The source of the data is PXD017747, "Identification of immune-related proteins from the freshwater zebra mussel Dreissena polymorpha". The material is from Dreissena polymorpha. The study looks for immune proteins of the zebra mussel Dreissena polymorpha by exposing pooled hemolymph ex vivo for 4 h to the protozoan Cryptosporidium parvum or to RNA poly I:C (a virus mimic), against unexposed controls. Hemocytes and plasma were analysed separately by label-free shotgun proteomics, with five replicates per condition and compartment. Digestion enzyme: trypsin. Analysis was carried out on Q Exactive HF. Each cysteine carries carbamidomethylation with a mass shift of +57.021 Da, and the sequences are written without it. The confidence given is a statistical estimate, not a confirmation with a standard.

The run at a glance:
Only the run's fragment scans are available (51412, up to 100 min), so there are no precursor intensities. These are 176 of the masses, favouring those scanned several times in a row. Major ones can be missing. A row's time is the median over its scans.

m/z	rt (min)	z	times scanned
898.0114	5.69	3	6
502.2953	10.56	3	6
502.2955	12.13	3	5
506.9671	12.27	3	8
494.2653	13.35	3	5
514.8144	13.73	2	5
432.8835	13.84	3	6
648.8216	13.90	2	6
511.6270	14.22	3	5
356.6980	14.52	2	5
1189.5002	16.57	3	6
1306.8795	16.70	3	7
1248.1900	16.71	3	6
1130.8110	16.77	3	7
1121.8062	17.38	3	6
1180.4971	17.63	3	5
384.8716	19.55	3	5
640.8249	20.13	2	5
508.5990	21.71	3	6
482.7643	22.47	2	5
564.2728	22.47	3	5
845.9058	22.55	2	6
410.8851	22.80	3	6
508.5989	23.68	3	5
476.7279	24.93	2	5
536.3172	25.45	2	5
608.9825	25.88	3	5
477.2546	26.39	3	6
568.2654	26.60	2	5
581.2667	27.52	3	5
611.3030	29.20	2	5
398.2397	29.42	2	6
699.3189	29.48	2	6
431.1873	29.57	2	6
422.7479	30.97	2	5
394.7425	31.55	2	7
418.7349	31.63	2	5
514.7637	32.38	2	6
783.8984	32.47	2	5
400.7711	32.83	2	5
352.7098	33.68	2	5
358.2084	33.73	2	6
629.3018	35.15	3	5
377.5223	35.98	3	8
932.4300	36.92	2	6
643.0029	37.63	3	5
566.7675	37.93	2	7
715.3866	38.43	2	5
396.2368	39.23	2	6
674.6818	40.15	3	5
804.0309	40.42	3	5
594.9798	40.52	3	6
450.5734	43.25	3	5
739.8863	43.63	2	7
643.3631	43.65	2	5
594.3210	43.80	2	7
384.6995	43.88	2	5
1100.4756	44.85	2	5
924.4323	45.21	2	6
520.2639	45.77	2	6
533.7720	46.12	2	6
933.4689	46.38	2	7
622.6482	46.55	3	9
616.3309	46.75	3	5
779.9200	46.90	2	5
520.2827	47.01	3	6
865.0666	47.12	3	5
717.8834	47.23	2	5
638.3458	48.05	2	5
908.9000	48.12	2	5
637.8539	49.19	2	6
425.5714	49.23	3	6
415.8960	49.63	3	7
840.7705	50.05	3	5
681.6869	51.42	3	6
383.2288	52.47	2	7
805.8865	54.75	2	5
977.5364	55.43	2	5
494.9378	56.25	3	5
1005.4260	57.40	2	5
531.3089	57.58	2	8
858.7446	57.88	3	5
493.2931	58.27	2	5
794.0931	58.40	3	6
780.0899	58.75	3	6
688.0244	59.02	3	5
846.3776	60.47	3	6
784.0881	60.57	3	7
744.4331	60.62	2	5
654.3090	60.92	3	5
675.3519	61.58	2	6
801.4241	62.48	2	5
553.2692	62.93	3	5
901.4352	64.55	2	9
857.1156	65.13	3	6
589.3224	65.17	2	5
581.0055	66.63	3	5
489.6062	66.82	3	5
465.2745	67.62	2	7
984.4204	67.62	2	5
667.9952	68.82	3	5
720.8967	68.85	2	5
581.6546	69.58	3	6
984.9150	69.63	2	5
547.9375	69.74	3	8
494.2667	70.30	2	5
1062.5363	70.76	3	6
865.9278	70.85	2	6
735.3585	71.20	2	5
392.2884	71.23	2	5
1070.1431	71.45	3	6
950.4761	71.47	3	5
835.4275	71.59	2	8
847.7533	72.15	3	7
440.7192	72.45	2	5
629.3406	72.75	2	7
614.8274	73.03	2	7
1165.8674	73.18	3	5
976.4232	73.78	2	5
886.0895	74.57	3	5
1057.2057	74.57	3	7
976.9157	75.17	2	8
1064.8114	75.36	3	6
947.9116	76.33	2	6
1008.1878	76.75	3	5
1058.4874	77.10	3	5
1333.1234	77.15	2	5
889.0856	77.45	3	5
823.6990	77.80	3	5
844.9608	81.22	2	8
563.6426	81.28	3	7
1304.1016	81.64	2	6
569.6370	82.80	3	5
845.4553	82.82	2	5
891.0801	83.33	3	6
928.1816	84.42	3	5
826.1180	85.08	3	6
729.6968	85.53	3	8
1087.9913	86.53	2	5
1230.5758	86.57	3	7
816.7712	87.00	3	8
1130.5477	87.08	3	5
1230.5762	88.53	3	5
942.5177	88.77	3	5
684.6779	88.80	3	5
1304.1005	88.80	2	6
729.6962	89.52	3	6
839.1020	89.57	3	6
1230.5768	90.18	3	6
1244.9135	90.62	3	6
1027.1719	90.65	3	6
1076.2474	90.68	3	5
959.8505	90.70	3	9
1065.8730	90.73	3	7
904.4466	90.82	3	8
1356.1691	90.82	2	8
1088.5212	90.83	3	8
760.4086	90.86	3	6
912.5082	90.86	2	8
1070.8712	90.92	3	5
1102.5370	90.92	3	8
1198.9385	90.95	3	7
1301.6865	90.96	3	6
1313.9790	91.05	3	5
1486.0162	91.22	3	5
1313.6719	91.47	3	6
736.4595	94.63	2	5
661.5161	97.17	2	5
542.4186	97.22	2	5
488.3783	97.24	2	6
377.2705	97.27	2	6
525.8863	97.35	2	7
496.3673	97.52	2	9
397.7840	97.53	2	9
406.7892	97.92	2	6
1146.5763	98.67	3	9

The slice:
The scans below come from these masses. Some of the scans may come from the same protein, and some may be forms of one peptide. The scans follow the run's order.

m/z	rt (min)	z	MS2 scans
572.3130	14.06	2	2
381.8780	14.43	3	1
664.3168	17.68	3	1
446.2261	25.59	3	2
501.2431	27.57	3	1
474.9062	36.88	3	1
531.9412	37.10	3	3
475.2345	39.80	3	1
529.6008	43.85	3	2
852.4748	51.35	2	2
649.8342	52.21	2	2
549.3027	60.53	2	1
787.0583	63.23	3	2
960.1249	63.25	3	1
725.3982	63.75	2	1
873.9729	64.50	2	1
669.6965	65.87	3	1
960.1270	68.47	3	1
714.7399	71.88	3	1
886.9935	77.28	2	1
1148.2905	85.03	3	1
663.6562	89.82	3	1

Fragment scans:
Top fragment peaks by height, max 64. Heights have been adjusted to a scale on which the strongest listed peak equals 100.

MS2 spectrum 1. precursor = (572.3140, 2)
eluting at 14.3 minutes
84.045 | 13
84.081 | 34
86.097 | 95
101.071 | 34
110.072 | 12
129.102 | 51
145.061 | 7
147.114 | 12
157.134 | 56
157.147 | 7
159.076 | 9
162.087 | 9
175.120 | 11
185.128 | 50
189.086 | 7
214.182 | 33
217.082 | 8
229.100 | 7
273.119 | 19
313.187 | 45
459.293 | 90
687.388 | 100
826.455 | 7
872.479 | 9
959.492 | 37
Best hit: LASGQPMPSKK (99%)
Protein: Septin (DPMN_013762, A0A9D4N610)
Labelled peaks: 147.114 y1, 459.293 y4, 687.388 y6, 872.479 y8, 959.492 y9, 185.128 b2, 129.102 y1-H2O, 157.134 a2, 145.061 int(SG), 159.076 int(AS), 229.100 int(PM), 273.119 int(SGQ), 313.187 int(PSK), 84.045 immonium Q-NH3, 84.081 immonium K-NH3, 86.097 immonium L/I, 101.071 immonium Q

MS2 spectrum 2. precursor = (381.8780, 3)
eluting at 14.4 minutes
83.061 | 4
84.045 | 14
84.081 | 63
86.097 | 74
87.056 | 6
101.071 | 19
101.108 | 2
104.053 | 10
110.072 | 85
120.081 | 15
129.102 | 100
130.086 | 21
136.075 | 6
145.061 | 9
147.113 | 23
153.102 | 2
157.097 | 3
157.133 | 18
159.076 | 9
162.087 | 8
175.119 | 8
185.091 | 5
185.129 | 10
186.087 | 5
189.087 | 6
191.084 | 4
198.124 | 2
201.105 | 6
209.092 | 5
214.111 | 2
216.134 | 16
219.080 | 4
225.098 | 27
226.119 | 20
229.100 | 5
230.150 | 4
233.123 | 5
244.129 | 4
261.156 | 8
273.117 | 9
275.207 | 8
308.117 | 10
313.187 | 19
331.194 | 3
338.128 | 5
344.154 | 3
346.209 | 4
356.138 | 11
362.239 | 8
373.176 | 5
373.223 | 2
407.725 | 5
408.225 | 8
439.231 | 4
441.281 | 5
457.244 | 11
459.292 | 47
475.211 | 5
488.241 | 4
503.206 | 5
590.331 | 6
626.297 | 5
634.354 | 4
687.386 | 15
The same neutral mass as scan 1, at another charge and at about the same time. Recurring here: scan 1's b2, y1, y4 and y6.
Best hit: LASGQPMPSKK (99%)
Protein: Septin (DPMN_013762, A0A9D4N610)
Labelled peaks: 147.113 y1, 275.207 y2, 362.239 y3, 459.292 y4, 230.150 y4 2+, 590.331 y5, 687.386 y6, 408.225 y7 2+, 185.129 b2, 457.244 b5, 129.102 y1-H2O, 130.086 y1-NH3, 441.281 y4-H2O, 439.231 b5-H2O, 157.133 a2, 273.117 int(SGQ), 313.187 int(PSK), 344.154 int(ASGQ), 84.045 immonium Q-NH3, 84.081 immonium K-NH3, 86.097 immonium L/I, 101.071 immonium Q, 101.108 immonium K, 104.053 immonium M

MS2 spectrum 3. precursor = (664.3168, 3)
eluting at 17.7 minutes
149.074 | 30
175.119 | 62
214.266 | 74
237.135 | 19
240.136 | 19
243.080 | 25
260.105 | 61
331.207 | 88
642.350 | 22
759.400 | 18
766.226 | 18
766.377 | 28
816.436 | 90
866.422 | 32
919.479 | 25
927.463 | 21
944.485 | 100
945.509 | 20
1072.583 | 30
Best hit: MQAEMEAQKQGGKQN(deam)GVR (90%)
Protein: Septin (DPMN_013762, A0A9D4N610)
Labelled peaks: 175.119 y1, 331.207 y3, 759.400 y7, 816.436 y8, 944.485 y9, 1072.583 y10, 766.377 y14 2+, 866.422 y16 2+, 260.105 b2, 927.463 y9-NH3, 243.080 b2-NH3

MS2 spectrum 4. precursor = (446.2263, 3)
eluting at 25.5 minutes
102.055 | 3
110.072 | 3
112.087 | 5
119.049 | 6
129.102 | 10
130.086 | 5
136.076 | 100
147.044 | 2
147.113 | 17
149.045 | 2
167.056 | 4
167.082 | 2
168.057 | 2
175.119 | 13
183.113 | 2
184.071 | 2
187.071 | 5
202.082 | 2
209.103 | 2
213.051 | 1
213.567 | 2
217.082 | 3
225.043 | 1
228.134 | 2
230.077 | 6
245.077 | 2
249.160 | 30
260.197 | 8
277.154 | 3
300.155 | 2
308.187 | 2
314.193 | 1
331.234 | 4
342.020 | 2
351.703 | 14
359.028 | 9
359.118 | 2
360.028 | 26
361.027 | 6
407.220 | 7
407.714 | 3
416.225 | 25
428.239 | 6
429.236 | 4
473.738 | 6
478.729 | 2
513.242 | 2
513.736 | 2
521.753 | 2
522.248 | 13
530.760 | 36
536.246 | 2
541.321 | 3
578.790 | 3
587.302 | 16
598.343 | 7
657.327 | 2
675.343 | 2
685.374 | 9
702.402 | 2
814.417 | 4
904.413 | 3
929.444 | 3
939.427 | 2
Best hit: YLNDESGLNRR (99%)
Protein: Septin (DPMN_013762, A0A9D4N610)
Labelled peaks: 175.119 y1, 308.187 y5 2+, 702.402 y6, 351.703 y6 2+, 416.225 y7 2+, 473.738 y8 2+, 530.760 y9 2+, 587.302 y10 2+, 277.154 b2, 314.193 y2-NH3, 428.239 y3-NH3, 541.321 y4-NH3, 598.343 y5-NH3, 685.374 y6-NH3, 814.417 y7-NH3, 407.220 y7-H2O 2+, 407.714 y7-NH3 2+, 929.444 y8-NH3, 521.753 y9-H2O 2+, 522.248 y9-NH3 2+, 578.790 y10-NH3 2+, 249.160 a2, 202.082 int(ND-CO), 217.082 int(ES), 228.134 int(LN), 230.077 int(ND), 245.077 int(DE), 359.118 int(NDE), 102.055 immonium E, 112.087 immonium R-NH3, 136.076 immonium Y

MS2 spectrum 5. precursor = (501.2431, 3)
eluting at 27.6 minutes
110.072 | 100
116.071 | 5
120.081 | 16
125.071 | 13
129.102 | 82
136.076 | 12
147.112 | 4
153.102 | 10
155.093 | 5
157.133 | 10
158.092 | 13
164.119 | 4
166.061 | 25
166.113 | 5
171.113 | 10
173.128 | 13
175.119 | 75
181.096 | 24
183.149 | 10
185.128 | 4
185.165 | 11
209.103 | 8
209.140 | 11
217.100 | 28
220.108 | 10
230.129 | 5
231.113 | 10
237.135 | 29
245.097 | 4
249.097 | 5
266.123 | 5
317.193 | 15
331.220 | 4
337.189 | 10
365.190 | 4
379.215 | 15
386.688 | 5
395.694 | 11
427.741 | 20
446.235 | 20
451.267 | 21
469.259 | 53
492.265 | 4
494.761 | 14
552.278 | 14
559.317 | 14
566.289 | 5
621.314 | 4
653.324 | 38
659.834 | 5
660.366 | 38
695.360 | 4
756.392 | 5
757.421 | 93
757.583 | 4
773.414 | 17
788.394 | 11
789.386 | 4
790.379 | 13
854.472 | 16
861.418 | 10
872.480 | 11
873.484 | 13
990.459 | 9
Best hit: VHQFEAHSDYIR (99%)
Protein: Uncharacterized protein (DPMN_161731, A0A9D4EQ55)
Labelled peaks: 175.119 y1, 451.267 y3, 566.289 y4, 653.324 y5, 790.379 y6, 395.694 y6 2+, 861.418 y7, 990.459 y8, 237.135 b2, 365.190 b3, 158.092 y1-NH3, 386.688 y6-H2O 2+, 209.140 a2, 110.072 immonium H, 120.081 immonium F, 136.076 immonium Y
Likely also present: M(ox)PPTIEAAR (2+, m/z 501.26): 317.193 y3, 446.235 y4, 559.317 y5, 660.366 y6, 757.421 y7, 854.472 y8

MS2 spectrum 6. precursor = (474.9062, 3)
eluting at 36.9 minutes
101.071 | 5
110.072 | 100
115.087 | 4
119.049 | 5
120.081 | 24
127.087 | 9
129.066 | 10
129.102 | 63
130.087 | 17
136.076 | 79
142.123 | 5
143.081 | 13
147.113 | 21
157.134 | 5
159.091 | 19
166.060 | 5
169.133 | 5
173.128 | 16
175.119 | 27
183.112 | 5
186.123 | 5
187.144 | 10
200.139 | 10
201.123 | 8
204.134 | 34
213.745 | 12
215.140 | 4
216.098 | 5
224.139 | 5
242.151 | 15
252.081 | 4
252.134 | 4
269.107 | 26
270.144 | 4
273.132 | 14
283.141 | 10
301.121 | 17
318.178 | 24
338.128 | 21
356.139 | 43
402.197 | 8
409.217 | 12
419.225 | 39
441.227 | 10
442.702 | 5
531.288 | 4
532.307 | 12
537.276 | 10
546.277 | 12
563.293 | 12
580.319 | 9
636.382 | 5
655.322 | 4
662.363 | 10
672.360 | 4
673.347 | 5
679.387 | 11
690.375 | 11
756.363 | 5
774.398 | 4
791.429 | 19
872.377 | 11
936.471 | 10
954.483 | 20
Best hit: LSMHYTGTLTNGK (99%)
Protein: peptidylprolyl isomerase (DPMN_176995, A0A9D4EAW6)
Labelled peaks: 147.113 y1, 204.134 y2, 318.178 y3, 419.225 y4, 532.307 y5, 690.375 y7, 791.429 y8, 954.483 y9, 546.277 y10 2+, 655.322 y12 2+, 201.123 b2, 129.102 y1-H2O, 130.087 y1-NH3, 186.123 y2-H2O, 402.197 y4-NH3, 672.360 y7-H2O, 673.347 y7-NH3, 774.398 y8-NH3, 936.471 y9-H2O, 537.276 y10-H2O 2+, 183.112 b2-H2O, 173.128 a2, 187.144 int(TL-CO), 215.140 int(TL), 216.098 int(TN), 269.107 int(MH), 338.128 int(SMH-H2O), 356.139 int(SMH), 110.072 immonium H, 136.076 immonium Y

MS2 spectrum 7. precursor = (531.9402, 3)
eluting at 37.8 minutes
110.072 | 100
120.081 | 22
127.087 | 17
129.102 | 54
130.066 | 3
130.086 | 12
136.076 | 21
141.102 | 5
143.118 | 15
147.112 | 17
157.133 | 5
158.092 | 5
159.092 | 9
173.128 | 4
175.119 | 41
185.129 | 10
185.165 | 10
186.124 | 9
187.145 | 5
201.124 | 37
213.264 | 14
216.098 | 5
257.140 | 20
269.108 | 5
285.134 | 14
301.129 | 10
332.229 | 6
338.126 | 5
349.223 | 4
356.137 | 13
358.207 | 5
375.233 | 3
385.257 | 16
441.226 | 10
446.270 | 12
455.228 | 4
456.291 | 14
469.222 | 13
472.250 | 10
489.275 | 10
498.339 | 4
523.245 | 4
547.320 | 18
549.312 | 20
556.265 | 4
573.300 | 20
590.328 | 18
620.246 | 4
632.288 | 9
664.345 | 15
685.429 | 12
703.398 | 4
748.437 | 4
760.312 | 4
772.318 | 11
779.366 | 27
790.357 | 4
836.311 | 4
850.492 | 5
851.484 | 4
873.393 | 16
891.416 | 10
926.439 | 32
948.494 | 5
Compared with scan 6, this peptide measures about 171.10 Da heavier. The peaks in common include that scan's b2 and y1. Moved by the same mass: scan 6's y2 to 375.233 (y3 here), y3 to 489.275 (y4 here), y4 to 590.328 (y5 here), y5 to 703.398 (y6 here).
Best hit: LSMHYTGTLTNGK(carb)K (90%)
Protein: peptidylprolyl isomerase (DPMN_176995, A0A9D4EAW6)
Labelled peaks: 147.112 y1, 375.233 y3, 489.275 y4, 590.328 y5, 703.398 y6, 201.124 b2, 469.222 b4, 632.288 b5, 790.357 b7, 891.416 b8, 129.102 y1-H2O, 130.086 y1-NH3, 358.207 y3-NH3, 472.250 y4-NH3, 573.300 y5-NH3, 873.393 b8-H2O, 173.128 a2, 441.226 a4, 338.126 int(SMH-H2O), 356.137 int(SMH), 110.072 immonium H, 136.076 immonium Y

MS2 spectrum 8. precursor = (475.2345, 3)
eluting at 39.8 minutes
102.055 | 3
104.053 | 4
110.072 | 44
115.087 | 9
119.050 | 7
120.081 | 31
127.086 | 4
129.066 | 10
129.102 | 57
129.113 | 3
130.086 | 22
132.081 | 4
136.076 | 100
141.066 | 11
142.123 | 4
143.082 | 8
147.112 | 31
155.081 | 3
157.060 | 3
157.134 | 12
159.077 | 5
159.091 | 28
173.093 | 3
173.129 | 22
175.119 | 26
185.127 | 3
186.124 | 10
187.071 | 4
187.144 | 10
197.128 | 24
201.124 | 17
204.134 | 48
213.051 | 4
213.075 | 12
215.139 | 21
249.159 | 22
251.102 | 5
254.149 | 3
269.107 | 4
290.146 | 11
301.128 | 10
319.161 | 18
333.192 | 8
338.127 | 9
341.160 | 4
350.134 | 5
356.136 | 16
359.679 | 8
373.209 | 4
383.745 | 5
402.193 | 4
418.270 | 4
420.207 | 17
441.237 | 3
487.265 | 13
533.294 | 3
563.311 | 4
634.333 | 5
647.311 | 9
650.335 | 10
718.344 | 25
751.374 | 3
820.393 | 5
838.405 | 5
Compared with scan 6, this peptide measures about 0.98 Da heavier. Recurring here: that scan's b2, y1 and y2. Moved by the same mass: that scan's y3 to 319.161, y4 to 420.207, y5 to 533.294.
Best hit: LSMHYTGTLTN(deam)GK (99%)
Protein: peptidylprolyl isomerase (DPMN_176995, A0A9D4EAW6)
Labelled peaks: 147.112 y1, 204.134 y2, 319.161 y3, 420.207 y4, 533.294 y5, 634.333 y6, 201.124 b2, 129.102 y1-H2O, 130.086 y1-NH3, 186.124 y2-H2O, 402.193 y4-H2O, 173.129 a2, 338.127 int(SMH-H2O), 356.136 int(SMH), 373.209 int(TGTL), 104.053 immonium M, 110.072 immonium H, 136.076 immonium Y

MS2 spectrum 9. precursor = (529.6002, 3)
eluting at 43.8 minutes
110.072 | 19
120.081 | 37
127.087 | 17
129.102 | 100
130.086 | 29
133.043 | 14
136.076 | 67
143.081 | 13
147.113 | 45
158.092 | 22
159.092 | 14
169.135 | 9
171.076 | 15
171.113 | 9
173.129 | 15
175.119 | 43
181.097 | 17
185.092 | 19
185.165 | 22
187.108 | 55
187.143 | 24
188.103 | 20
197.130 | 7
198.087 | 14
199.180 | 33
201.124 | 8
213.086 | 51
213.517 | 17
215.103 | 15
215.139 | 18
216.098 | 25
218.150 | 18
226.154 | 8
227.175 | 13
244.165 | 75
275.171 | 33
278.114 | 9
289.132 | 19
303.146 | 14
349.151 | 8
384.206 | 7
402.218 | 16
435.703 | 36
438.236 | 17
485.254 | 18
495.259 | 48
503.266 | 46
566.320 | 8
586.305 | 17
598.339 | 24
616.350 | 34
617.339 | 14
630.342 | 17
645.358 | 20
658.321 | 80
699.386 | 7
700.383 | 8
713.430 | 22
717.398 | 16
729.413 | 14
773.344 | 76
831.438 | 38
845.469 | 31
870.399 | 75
Best hit: CKLTITPDYGYGAK (99%)
Protein: peptidylprolyl isomerase (DPMN_176995, A0A9D4EAW6)
Labelled peaks: 147.113 y1, 218.150 y2, 275.171 y3, 438.236 y4, 495.259 y5, 658.321 y6, 773.344 y7, 870.399 y8, 435.703 y8 2+, 289.132 b2, 402.218 b3, 503.266 b4, 616.350 b5, 717.398 b6, 129.102 y1-H2O, 130.086 y1-NH3, 201.124 y2-NH3, 384.206 b3-H2O, 485.254 b4-H2O, 598.339 b5-H2O, 699.386 b6-H2O, 133.043 a1, 185.092 int(PD-CO), 187.143 int(LT-CO), 197.130 int(LT-H2O), 213.086 int(PD), 215.139 int(LT), 278.114 int(GYG), 349.151 int(GYGA), 136.076 immonium Y

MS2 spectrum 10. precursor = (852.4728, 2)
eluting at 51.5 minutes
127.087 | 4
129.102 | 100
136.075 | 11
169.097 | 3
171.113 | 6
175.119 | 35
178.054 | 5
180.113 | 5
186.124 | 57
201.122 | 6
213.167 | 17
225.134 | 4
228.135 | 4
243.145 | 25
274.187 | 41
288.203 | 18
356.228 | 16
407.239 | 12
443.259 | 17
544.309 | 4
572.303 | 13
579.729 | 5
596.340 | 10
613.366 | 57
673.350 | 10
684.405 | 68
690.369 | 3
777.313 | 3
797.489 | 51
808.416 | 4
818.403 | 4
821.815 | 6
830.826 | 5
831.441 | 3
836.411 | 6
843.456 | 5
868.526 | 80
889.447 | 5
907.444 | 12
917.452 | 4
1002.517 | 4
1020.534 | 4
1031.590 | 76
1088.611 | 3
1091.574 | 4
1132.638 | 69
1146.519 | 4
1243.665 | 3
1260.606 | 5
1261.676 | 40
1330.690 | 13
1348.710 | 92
Best hit: LGGKSETYAIAPIEVR (99%)
Protein: Uncharacterized protein (DPMN_187041, A0A9D4I8P9)
Labelled peaks: 175.119 y1, 274.187 y2, 613.366 y5, 684.405 y6, 797.489 y7, 868.526 y8, 1031.590 y9, 1132.638 y10, 1261.676 y11, 1348.710 y12, 171.113 b2, 228.135 b3, 356.228 b4, 443.259 b5, 572.303 b6, 673.350 b7, 836.411 b8, 907.444 b9, 1020.534 b10, 1091.574 b11, 596.340 y5-NH3, 1243.665 y11-H2O, 1330.690 y12-H2O, 818.403 b8-H2O, 889.447 b9-H2O, 1002.517 b10-H2O, 544.309 a6, 808.416 a8, 843.456 precursor-H2O 2+, 169.097 int(AP), 186.124 int(GK), 243.145 int(GGK), 136.075 immonium Y

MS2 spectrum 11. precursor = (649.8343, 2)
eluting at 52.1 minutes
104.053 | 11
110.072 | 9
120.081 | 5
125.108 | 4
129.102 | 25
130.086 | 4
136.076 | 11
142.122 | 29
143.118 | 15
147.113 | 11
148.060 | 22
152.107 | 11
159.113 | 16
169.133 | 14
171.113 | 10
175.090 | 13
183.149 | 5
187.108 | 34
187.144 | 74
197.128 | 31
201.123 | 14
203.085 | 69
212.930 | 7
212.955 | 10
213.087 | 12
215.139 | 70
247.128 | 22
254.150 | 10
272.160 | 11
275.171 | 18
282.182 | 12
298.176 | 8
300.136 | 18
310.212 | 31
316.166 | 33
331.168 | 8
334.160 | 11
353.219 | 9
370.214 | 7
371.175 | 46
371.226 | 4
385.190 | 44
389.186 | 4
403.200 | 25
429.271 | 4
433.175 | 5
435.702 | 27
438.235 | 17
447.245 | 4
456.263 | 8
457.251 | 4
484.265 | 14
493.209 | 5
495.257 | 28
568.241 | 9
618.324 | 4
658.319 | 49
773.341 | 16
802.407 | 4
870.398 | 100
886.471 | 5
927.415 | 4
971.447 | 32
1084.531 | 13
Relative to scan 9, this peptide measures about 288.12 Da lighter. The peaks in common include that scan's y1, y3, y4, y5, y6, y7, y8 and y8 2+. Shifted by that mass: that scan's b4 to 215.139 (b2 here), b6 to 429.271 (b4 here).
Best hit: LTITPDYGYGAK (99%)
Protein: peptidylprolyl isomerase (DPMN_176995, A0A9D4EAW6)
Labelled peaks: 147.113 y1, 275.171 y3, 438.235 y4, 495.257 y5, 658.319 y6, 773.341 y7, 870.398 y8, 435.702 y8 2+, 971.447 y9, 1084.531 y10, 215.139 b2, 429.271 b4, 129.102 y1-H2O, 130.086 y1-NH3, 201.123 y2-NH3, 197.128 b2-H2O, 310.212 b3-H2O, 187.144 a2, 213.087 int(PD), 433.175 int(PDYG), 136.076 immonium Y

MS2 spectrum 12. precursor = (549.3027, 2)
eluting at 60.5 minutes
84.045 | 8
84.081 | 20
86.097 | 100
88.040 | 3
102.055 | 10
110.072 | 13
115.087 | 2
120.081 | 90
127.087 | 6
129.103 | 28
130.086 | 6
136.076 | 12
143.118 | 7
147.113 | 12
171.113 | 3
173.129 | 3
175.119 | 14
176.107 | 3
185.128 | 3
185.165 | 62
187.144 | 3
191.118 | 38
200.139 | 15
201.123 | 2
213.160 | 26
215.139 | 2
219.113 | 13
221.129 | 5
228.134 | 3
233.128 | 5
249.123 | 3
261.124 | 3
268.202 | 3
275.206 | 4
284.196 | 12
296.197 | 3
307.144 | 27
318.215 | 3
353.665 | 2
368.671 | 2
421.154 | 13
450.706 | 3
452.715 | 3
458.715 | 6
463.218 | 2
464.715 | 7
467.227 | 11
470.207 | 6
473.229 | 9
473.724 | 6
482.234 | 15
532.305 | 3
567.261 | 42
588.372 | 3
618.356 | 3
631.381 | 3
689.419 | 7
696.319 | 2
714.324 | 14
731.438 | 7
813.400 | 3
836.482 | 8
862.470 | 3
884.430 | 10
Best hit: AFFTVDVK(carb)K (60%); or another sequence or form (40%)
Protein: Uncharacterized protein (DPMN_187041, A0A9D4I8P9), if the peptide is right
Labelled peaks: 147.113 y1, 318.215 y2, 532.305 y4, 631.381 y5, 219.113 b2, 467.227 b4, 129.103 y1-H2O, 130.086 y1-NH3, 862.470 y7-NH3, 191.118 a2, 463.218 int(FTVD), 84.081 immonium K-NH3, 88.040 immonium D, 120.081 immonium F

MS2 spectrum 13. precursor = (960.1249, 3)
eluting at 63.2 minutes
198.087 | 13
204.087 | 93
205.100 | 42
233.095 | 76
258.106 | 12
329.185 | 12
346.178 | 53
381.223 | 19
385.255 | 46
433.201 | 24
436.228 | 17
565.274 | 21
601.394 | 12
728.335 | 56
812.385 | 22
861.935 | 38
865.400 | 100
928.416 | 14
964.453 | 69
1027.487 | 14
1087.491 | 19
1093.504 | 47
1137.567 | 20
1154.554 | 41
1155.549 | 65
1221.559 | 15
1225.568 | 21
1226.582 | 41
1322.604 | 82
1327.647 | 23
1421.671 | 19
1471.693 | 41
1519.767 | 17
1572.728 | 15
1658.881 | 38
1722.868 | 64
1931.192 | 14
Best hit: TMLITHM(ox)QDLQEVTQEVHYENFR (99%)
Protein: Septin (DPMN_013762, A0A9D4N610)
Labelled peaks: 436.228 y3, 565.274 y4, 728.335 y5, 865.400 y6, 433.201 y6 2+, 964.453 y7, 1093.504 y8, 1221.559 y9, 1322.604 y10, 1421.671 y11, 233.095 b2, 346.178 b3, 1087.491 b9, 205.100 a2, 258.106 int(QE)

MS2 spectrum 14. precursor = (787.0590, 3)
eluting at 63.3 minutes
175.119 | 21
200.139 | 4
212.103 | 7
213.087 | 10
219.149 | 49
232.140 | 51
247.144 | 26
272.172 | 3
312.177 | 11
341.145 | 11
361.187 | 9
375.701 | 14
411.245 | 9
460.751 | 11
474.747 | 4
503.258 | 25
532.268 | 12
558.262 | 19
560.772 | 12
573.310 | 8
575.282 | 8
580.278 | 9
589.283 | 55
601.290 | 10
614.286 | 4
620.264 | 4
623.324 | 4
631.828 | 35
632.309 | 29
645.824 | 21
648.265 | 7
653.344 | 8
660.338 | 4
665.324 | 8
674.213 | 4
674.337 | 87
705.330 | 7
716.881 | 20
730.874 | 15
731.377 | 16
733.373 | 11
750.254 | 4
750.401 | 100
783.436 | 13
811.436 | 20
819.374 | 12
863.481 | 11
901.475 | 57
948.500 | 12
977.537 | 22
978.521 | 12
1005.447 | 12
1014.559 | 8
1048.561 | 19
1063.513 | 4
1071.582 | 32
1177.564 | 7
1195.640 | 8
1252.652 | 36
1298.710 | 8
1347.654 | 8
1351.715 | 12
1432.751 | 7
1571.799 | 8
Best hit: FVNPDQSGYVGFANLPNQVHR (99%)
Protein: Septin (DPMN_013762, A0A9D4N610)
Labelled peaks: 175.119 y1, 312.177 y2, 411.245 y3, 653.344 y5, 750.401 y6, 375.701 y6 2+, 863.481 y7, 977.537 y8, 1048.561 y9, 1195.640 y10, 1252.652 y11, 1351.715 y12, 1571.799 y14, 247.144 b2, 361.187 b3, 733.373 y6-NH3, 219.149 a2, 341.145 int(PDQ), 648.265 int(PDQSGY)

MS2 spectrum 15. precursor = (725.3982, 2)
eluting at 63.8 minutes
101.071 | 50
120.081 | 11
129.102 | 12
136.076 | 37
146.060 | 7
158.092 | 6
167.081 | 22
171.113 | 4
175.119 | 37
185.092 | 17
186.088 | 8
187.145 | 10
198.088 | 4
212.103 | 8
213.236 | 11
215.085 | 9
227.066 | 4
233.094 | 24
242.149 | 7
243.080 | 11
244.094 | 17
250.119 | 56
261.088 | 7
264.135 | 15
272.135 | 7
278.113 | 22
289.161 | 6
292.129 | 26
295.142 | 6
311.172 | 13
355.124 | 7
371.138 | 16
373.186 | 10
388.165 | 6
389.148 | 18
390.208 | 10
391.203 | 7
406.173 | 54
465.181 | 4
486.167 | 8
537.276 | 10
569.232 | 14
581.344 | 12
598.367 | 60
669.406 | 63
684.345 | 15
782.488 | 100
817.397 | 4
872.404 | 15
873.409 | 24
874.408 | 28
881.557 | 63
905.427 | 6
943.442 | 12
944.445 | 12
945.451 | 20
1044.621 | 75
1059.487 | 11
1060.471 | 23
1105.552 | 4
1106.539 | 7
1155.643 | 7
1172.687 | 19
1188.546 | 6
Best hit: NYQYVLAPNVIR (99%)
Protein: Uncharacterized protein (DPMN_187041, A0A9D4I8P9)
Labelled peaks: 175.119 y1, 598.367 y5, 669.406 y6, 782.488 y7, 881.557 y8, 1044.621 y9, 1172.687 y10, 278.113 b2, 406.173 b3, 569.232 b4, 158.092 y1-NH3, 581.344 y5-NH3, 1155.643 y10-NH3, 261.088 b2-NH3, 388.165 b3-H2O, 389.148 b3-NH3, 250.119 a2, 212.103 int(PN), 264.135 int(YQ-CO), 292.129 int(YQ), 311.172 int(PNV), 101.071 immonium Q, 136.076 immonium Y

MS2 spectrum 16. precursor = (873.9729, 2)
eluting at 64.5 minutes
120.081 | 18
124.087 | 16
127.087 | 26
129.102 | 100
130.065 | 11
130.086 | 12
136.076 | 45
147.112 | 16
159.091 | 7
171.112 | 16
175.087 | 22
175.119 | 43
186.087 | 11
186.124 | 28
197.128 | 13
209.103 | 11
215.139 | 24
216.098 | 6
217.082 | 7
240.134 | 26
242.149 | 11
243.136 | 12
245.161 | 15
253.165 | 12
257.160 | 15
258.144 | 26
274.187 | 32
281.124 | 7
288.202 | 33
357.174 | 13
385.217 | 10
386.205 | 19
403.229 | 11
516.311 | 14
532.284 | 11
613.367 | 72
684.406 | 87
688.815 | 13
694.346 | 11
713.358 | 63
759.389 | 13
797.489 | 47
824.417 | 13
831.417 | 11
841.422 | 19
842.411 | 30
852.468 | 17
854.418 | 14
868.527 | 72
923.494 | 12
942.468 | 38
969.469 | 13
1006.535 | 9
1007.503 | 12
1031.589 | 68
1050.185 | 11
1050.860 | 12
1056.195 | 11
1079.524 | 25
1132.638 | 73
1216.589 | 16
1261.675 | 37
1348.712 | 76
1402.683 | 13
Compared with scan 10, the neutral mass is about 43.00 Da heavier. Shared peaks include that scan's y5, y6, y7, y8, y9, y10, y11 and y12.
Best hit: LGGK(carb)SETYAIAPIEVR (90%)
Protein: Uncharacterized protein (DPMN_187041, A0A9D4I8P9)
Labelled peaks: 175.119 y1, 274.187 y2, 403.229 y3, 516.311 y4, 613.367 y5, 684.406 y6, 797.489 y7, 868.527 y8, 1031.589 y9, 1132.638 y10, 1261.675 y11, 1348.712 y12, 171.112 b2, 257.160 y2-NH3, 385.217 y3-H2O, 386.205 y3-NH3, 215.139 int(IE-CO), 217.082 int(SE), 243.136 int(IE), 136.076 immonium Y

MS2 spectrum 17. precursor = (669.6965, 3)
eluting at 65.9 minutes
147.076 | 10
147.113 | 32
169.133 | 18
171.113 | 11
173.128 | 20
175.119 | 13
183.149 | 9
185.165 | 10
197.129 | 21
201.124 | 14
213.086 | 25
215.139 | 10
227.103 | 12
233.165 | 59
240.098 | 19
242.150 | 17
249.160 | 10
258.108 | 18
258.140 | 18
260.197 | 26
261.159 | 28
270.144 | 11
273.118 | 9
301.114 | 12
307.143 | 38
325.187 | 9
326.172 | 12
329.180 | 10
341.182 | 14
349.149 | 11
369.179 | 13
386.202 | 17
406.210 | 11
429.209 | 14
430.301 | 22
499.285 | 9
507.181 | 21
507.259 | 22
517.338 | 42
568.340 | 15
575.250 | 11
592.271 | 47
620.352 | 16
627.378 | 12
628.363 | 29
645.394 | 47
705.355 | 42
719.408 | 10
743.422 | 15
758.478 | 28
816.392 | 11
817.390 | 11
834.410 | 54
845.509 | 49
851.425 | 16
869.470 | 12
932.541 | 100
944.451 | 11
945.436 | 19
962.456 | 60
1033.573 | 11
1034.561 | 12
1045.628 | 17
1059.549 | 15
Best hit: KDGQYLEQISSIQSGIIK (99%)
Protein: Uncharacterized protein (DPMN_187041, A0A9D4I8P9)
Labelled peaks: 147.113 y1, 260.197 y2, 430.301 y4, 517.338 y5, 645.394 y6, 758.478 y7, 845.509 y8, 932.541 y9, 1045.628 y10, 429.209 b4, 592.271 b5, 705.355 b6, 962.456 b8, 627.378 y6-H2O, 628.363 y6-NH3, 227.103 b2-NH3, 575.250 b5-NH3, 816.392 b7-H2O, 944.451 b8-H2O, 945.436 b8-NH3, 171.113 int(GI), 173.128 int(IS-CO), 201.124 int(IS), 240.098 int(EQ-H2O), 242.150 int(QI), 258.108 int(EQ), 273.118 int(QSG), 301.114 int(DGQ), 329.180 int(QIS), 349.149 int(GQY), 386.202 int(IQSG)

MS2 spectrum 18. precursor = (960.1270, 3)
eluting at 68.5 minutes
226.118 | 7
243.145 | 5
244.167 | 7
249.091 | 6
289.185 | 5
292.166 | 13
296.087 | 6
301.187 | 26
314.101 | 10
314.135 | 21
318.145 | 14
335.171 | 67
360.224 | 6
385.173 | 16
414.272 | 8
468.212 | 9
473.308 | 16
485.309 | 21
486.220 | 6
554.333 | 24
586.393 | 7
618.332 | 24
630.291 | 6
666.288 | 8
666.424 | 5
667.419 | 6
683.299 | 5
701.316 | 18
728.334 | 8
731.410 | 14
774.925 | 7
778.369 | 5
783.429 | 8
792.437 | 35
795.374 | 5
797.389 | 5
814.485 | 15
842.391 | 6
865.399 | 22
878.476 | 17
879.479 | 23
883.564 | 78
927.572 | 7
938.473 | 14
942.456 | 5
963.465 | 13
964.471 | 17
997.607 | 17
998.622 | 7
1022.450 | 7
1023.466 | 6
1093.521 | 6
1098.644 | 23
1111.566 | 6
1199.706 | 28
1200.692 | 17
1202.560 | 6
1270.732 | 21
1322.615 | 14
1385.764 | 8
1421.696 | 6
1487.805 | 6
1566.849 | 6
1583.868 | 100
Same precursor as scan 13, but 5 min later. A modification may sit on another residue here, which would move the fragments between the two sites. Shared peaks include that scan's y5, y6, y7, y8, y10 and y11.
Best hit: TM(ox)LITHMQDLQEVTQEVHYENFR (90%)
Protein: Septin (DPMN_013762, A0A9D4N610)
Labelled peaks: 728.334 y5, 865.399 y6, 964.471 y7, 1093.521 y8, 1322.615 y10, 1421.696 y11, 1202.560 y19 2+, 249.091 b2

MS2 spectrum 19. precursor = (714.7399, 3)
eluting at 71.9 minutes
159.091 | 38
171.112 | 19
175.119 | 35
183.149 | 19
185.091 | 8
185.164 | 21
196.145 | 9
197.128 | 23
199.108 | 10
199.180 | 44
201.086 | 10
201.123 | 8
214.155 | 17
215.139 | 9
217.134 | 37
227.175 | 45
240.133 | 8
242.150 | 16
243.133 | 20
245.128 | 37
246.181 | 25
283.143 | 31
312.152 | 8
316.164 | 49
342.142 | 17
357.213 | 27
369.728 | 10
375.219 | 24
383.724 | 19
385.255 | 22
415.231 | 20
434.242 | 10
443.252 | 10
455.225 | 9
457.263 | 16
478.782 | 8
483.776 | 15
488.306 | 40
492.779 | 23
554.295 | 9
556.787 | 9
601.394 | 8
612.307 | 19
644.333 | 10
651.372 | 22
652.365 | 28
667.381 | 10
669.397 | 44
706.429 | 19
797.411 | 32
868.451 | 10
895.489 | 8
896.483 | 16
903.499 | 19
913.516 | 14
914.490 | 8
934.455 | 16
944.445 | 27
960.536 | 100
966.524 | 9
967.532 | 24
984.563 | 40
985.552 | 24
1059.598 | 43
Best hit: QLKEAVPFAVVGSNTIIEVK (90%)
Protein: Septin (DPMN_013762, A0A9D4N610)
Labelled peaks: 246.181 y2, 375.219 y3, 488.306 y4, 601.394 y5, 903.499 y8, 960.536 y9, 1059.598 y10, 242.150 b2, 669.397 b6, 383.724 b7 2+, 913.516 b8, 457.263 b8 2+, 984.563 b9, 492.779 b9 2+, 357.213 y3-H2O, 443.252 y8-H2O 2+, 651.372 b6-H2O, 652.365 b6-NH3, 895.489 b8-H2O, 896.483 b8-NH3, 966.524 b9-H2O, 967.532 b9-NH3, 483.776 b9-H2O 2+, 214.155 a2, 171.112 int(AV), 197.128 int(VP), 199.180 int(II-CO), 201.086 int(EA), 215.139 int(TI), 217.134 int(PF-CO), 227.175 int(II), 243.133 int(IE), 245.128 int(PF), 316.164 int(PFA), 415.231 int(AVPF)

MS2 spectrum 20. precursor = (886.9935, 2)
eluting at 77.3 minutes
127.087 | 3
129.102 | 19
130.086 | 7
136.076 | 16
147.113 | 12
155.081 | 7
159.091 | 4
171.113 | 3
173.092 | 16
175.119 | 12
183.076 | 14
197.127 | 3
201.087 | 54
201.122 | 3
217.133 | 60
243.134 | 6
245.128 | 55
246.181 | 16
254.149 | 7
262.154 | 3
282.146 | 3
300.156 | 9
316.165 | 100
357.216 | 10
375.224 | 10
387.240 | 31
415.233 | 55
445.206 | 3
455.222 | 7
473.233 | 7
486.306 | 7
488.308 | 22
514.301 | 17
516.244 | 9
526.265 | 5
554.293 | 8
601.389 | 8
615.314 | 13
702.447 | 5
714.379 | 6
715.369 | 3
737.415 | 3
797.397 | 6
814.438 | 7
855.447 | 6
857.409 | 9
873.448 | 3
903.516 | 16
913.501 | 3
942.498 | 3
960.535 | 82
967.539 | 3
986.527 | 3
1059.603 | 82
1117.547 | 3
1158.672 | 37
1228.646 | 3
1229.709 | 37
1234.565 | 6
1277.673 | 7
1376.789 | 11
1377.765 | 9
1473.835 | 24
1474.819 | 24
Against scan 19, the neutral mass is about 369.23 Da lighter. Recurring here: that scan's y2, y3, y4, y5, y8, y9 and y10.
Best hit: EAVPFAVVGSNTIIEVK (99%)
Protein: Septin (DPMN_013762, A0A9D4N610)
Labelled peaks: 147.113 y1, 246.181 y2, 375.224 y3, 488.308 y4, 601.389 y5, 903.516 y8, 960.535 y9, 1059.603 y10, 1158.672 y11, 1229.709 y12, 1376.789 y13, 1473.835 y14, 737.415 y14 2+, 201.087 b2, 300.156 b3, 615.314 b6, 714.379 b7, 129.102 y1-H2O, 130.086 y1-NH3, 357.216 y3-H2O, 183.076 b2-H2O, 282.146 b3-H2O, 526.265 b5-H2O, 173.092 a2, 171.113 int(AV), 197.127 int(VP), 217.133 int(PF-CO), 243.134 int(IE), 245.128 int(PF), 316.165 int(PFA), 415.233 int(AVPF), 514.301 int(PFAVV)

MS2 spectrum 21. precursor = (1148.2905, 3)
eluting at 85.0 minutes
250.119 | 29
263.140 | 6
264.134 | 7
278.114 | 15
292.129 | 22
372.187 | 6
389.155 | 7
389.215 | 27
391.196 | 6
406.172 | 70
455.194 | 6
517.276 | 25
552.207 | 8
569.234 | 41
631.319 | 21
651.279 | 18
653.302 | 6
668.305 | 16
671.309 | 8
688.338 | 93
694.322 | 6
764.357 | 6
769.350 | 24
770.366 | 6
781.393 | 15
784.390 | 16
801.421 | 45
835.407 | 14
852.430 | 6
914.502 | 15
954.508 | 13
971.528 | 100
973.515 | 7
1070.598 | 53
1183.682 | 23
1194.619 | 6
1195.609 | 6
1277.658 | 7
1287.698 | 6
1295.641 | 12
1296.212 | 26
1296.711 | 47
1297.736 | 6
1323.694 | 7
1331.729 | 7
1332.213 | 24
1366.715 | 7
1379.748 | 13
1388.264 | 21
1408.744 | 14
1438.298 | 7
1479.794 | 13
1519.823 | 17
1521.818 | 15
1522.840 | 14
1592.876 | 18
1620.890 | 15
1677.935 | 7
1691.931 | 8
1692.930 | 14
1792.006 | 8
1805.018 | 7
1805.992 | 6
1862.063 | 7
Relative to scan 15, this peptide measures about 1993.07 Da heavier. The peaks in common include scan 15's b2, b3 and b4.
Best hit: NYQYVLAPNVIRLENEETLLVGILGNGANQK (90%)
Protein: Uncharacterized protein (DPMN_187041, A0A9D4I8P9)
Labelled peaks: 389.215 y3, 517.276 y5, 631.319 y6, 688.338 y7, 801.421 y8, 914.502 y9, 971.528 y10, 1070.598 y11, 1183.682 y12, 1296.212 y24 2+, 1331.729 y25 2+, 1388.264 y26 2+, 278.114 b2, 406.172 b3, 569.234 b4, 668.305 b5, 781.393 b6, 852.430 b7, 372.187 y3-NH3, 671.309 y7-NH3, 784.390 y8-NH3, 954.508 y10-NH3, 1287.698 y24-NH3 2+, 1379.748 y26-NH3 2+, 552.207 b4-NH3, 651.279 b5-NH3, 764.357 b6-NH3, 835.407 b7-NH3, 250.119 a2, 263.140 int(YV), 264.134 int(YQ-CO), 292.129 int(YQ), 391.196 int(QYV), 455.194 int(YQY), 1296.711 y24 2+ isotope

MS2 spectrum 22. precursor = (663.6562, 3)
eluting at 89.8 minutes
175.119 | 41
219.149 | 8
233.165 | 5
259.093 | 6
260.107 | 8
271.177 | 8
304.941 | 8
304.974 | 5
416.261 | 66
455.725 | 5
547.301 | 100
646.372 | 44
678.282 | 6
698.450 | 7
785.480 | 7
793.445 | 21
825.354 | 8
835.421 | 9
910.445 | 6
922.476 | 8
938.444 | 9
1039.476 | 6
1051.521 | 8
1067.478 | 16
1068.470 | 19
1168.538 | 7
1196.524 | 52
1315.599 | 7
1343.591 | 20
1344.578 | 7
Best hit: DGFSDRFIEEFVMGALR (99%)
Protein: Prenylcysteine lyase domain-containing protein (DPMN_011423, A0A9D4N3L3)
Labelled peaks: 175.119 y1, 416.261 y4, 547.301 y5, 646.372 y6, 793.445 y7, 922.476 y8, 1051.521 y9, 835.421 y14 2+, 678.282 b6, 825.354 b7, 938.444 b8, 1067.478 b9, 1196.524 b10, 1343.591 b11, 271.177 y2-NH3, 910.445 a8, 1315.599 a11, 259.093 int(EE), 260.107 int(MGA)

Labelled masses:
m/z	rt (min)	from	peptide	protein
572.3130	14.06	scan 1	LASGQPMPSKK	Septin (A0A9D4N610)
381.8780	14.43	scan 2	LASGQPMPSKK	Septin (A0A9D4N610)
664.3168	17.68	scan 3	MQAEMEAQKQGGKQN(deam)GVR	Septin (A0A9D4N610)
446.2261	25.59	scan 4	YLNDESGLNRR	Septin (A0A9D4N610)
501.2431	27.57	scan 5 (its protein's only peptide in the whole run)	VHQFEAHSDYIR	Uncharacterized protein (A0A9D4EQ55) (rests on one peptide)
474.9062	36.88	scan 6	LSMHYTGTLTNGK	peptidylprolyl isomerase (A0A9D4EAW6)
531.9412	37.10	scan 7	LSMHYTGTLTNGK(carb)K	peptidylprolyl isomerase (A0A9D4EAW6)
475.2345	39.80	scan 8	LSMHYTGTLTN(deam)GK	peptidylprolyl isomerase (A0A9D4EAW6)
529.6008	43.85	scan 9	CKLTITPDYGYGAK	peptidylprolyl isomerase (A0A9D4EAW6)
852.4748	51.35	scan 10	LGGKSETYAIAPIEVR	Uncharacterized protein (A0A9D4I8P9)
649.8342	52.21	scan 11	LTITPDYGYGAK	peptidylprolyl isomerase (A0A9D4EAW6)
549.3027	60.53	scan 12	AFFTVDVK(carb)K (uncertain)	Uncharacterized protein (A0A9D4I8P9), if the peptide is right
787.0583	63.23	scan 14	FVNPDQSGYVGFANLPNQVHR	Septin (A0A9D4N610)
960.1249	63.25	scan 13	TMLITHM(ox)QDLQEVTQEVHYENFR	Septin (A0A9D4N610)
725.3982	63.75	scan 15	NYQYVLAPNVIR	Uncharacterized protein (A0A9D4I8P9)
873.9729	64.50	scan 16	LGGK(carb)SETYAIAPIEVR	Uncharacterized protein (A0A9D4I8P9)
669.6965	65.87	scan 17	KDGQYLEQISSIQSGIIK	Uncharacterized protein (A0A9D4I8P9)
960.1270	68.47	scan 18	TM(ox)LITHMQDLQEVTQEVHYENFR	Septin (A0A9D4N610)
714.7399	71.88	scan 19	QLKEAVPFAVVGSNTIIEVK	Septin (A0A9D4N610)
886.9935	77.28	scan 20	EAVPFAVVGSNTIIEVK	Septin (A0A9D4N610)
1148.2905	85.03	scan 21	NYQYVLAPNVIRLENEETLLVGILGNGANQK	Uncharacterized protein (A0A9D4I8P9)
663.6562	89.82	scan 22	DGFSDRFIEEFVMGALR	Prenylcysteine lyase domain-containing protein (A0A9D4N3L3)

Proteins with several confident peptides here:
- Scans 1, 2, 3, 4, 13, 14, 18, 19 and 20: 7 peptides of Septin (DPMN_013762, A0A9D4N610). These scans cover residues 64-84, 184-194, 285-304, 333-355, 359-369 and 411-428 of its 432 residues.
- Scans 6, 7, 8, 9 and 11: 4 peptides of peptidylprolyl isomerase (DPMN_176995, A0A9D4EAW6). These scans cover residues 23-36 and 73-86 of its 93 residues.
- Scans 10, 15, 16, 17 and 21: 4 peptides of Uncharacterized protein (DPMN_187041, A0A9D4I8P9). These scans cover residues 19-49, 213-228 and 407-424 of its 896 residues. Scan 12 may belong here too.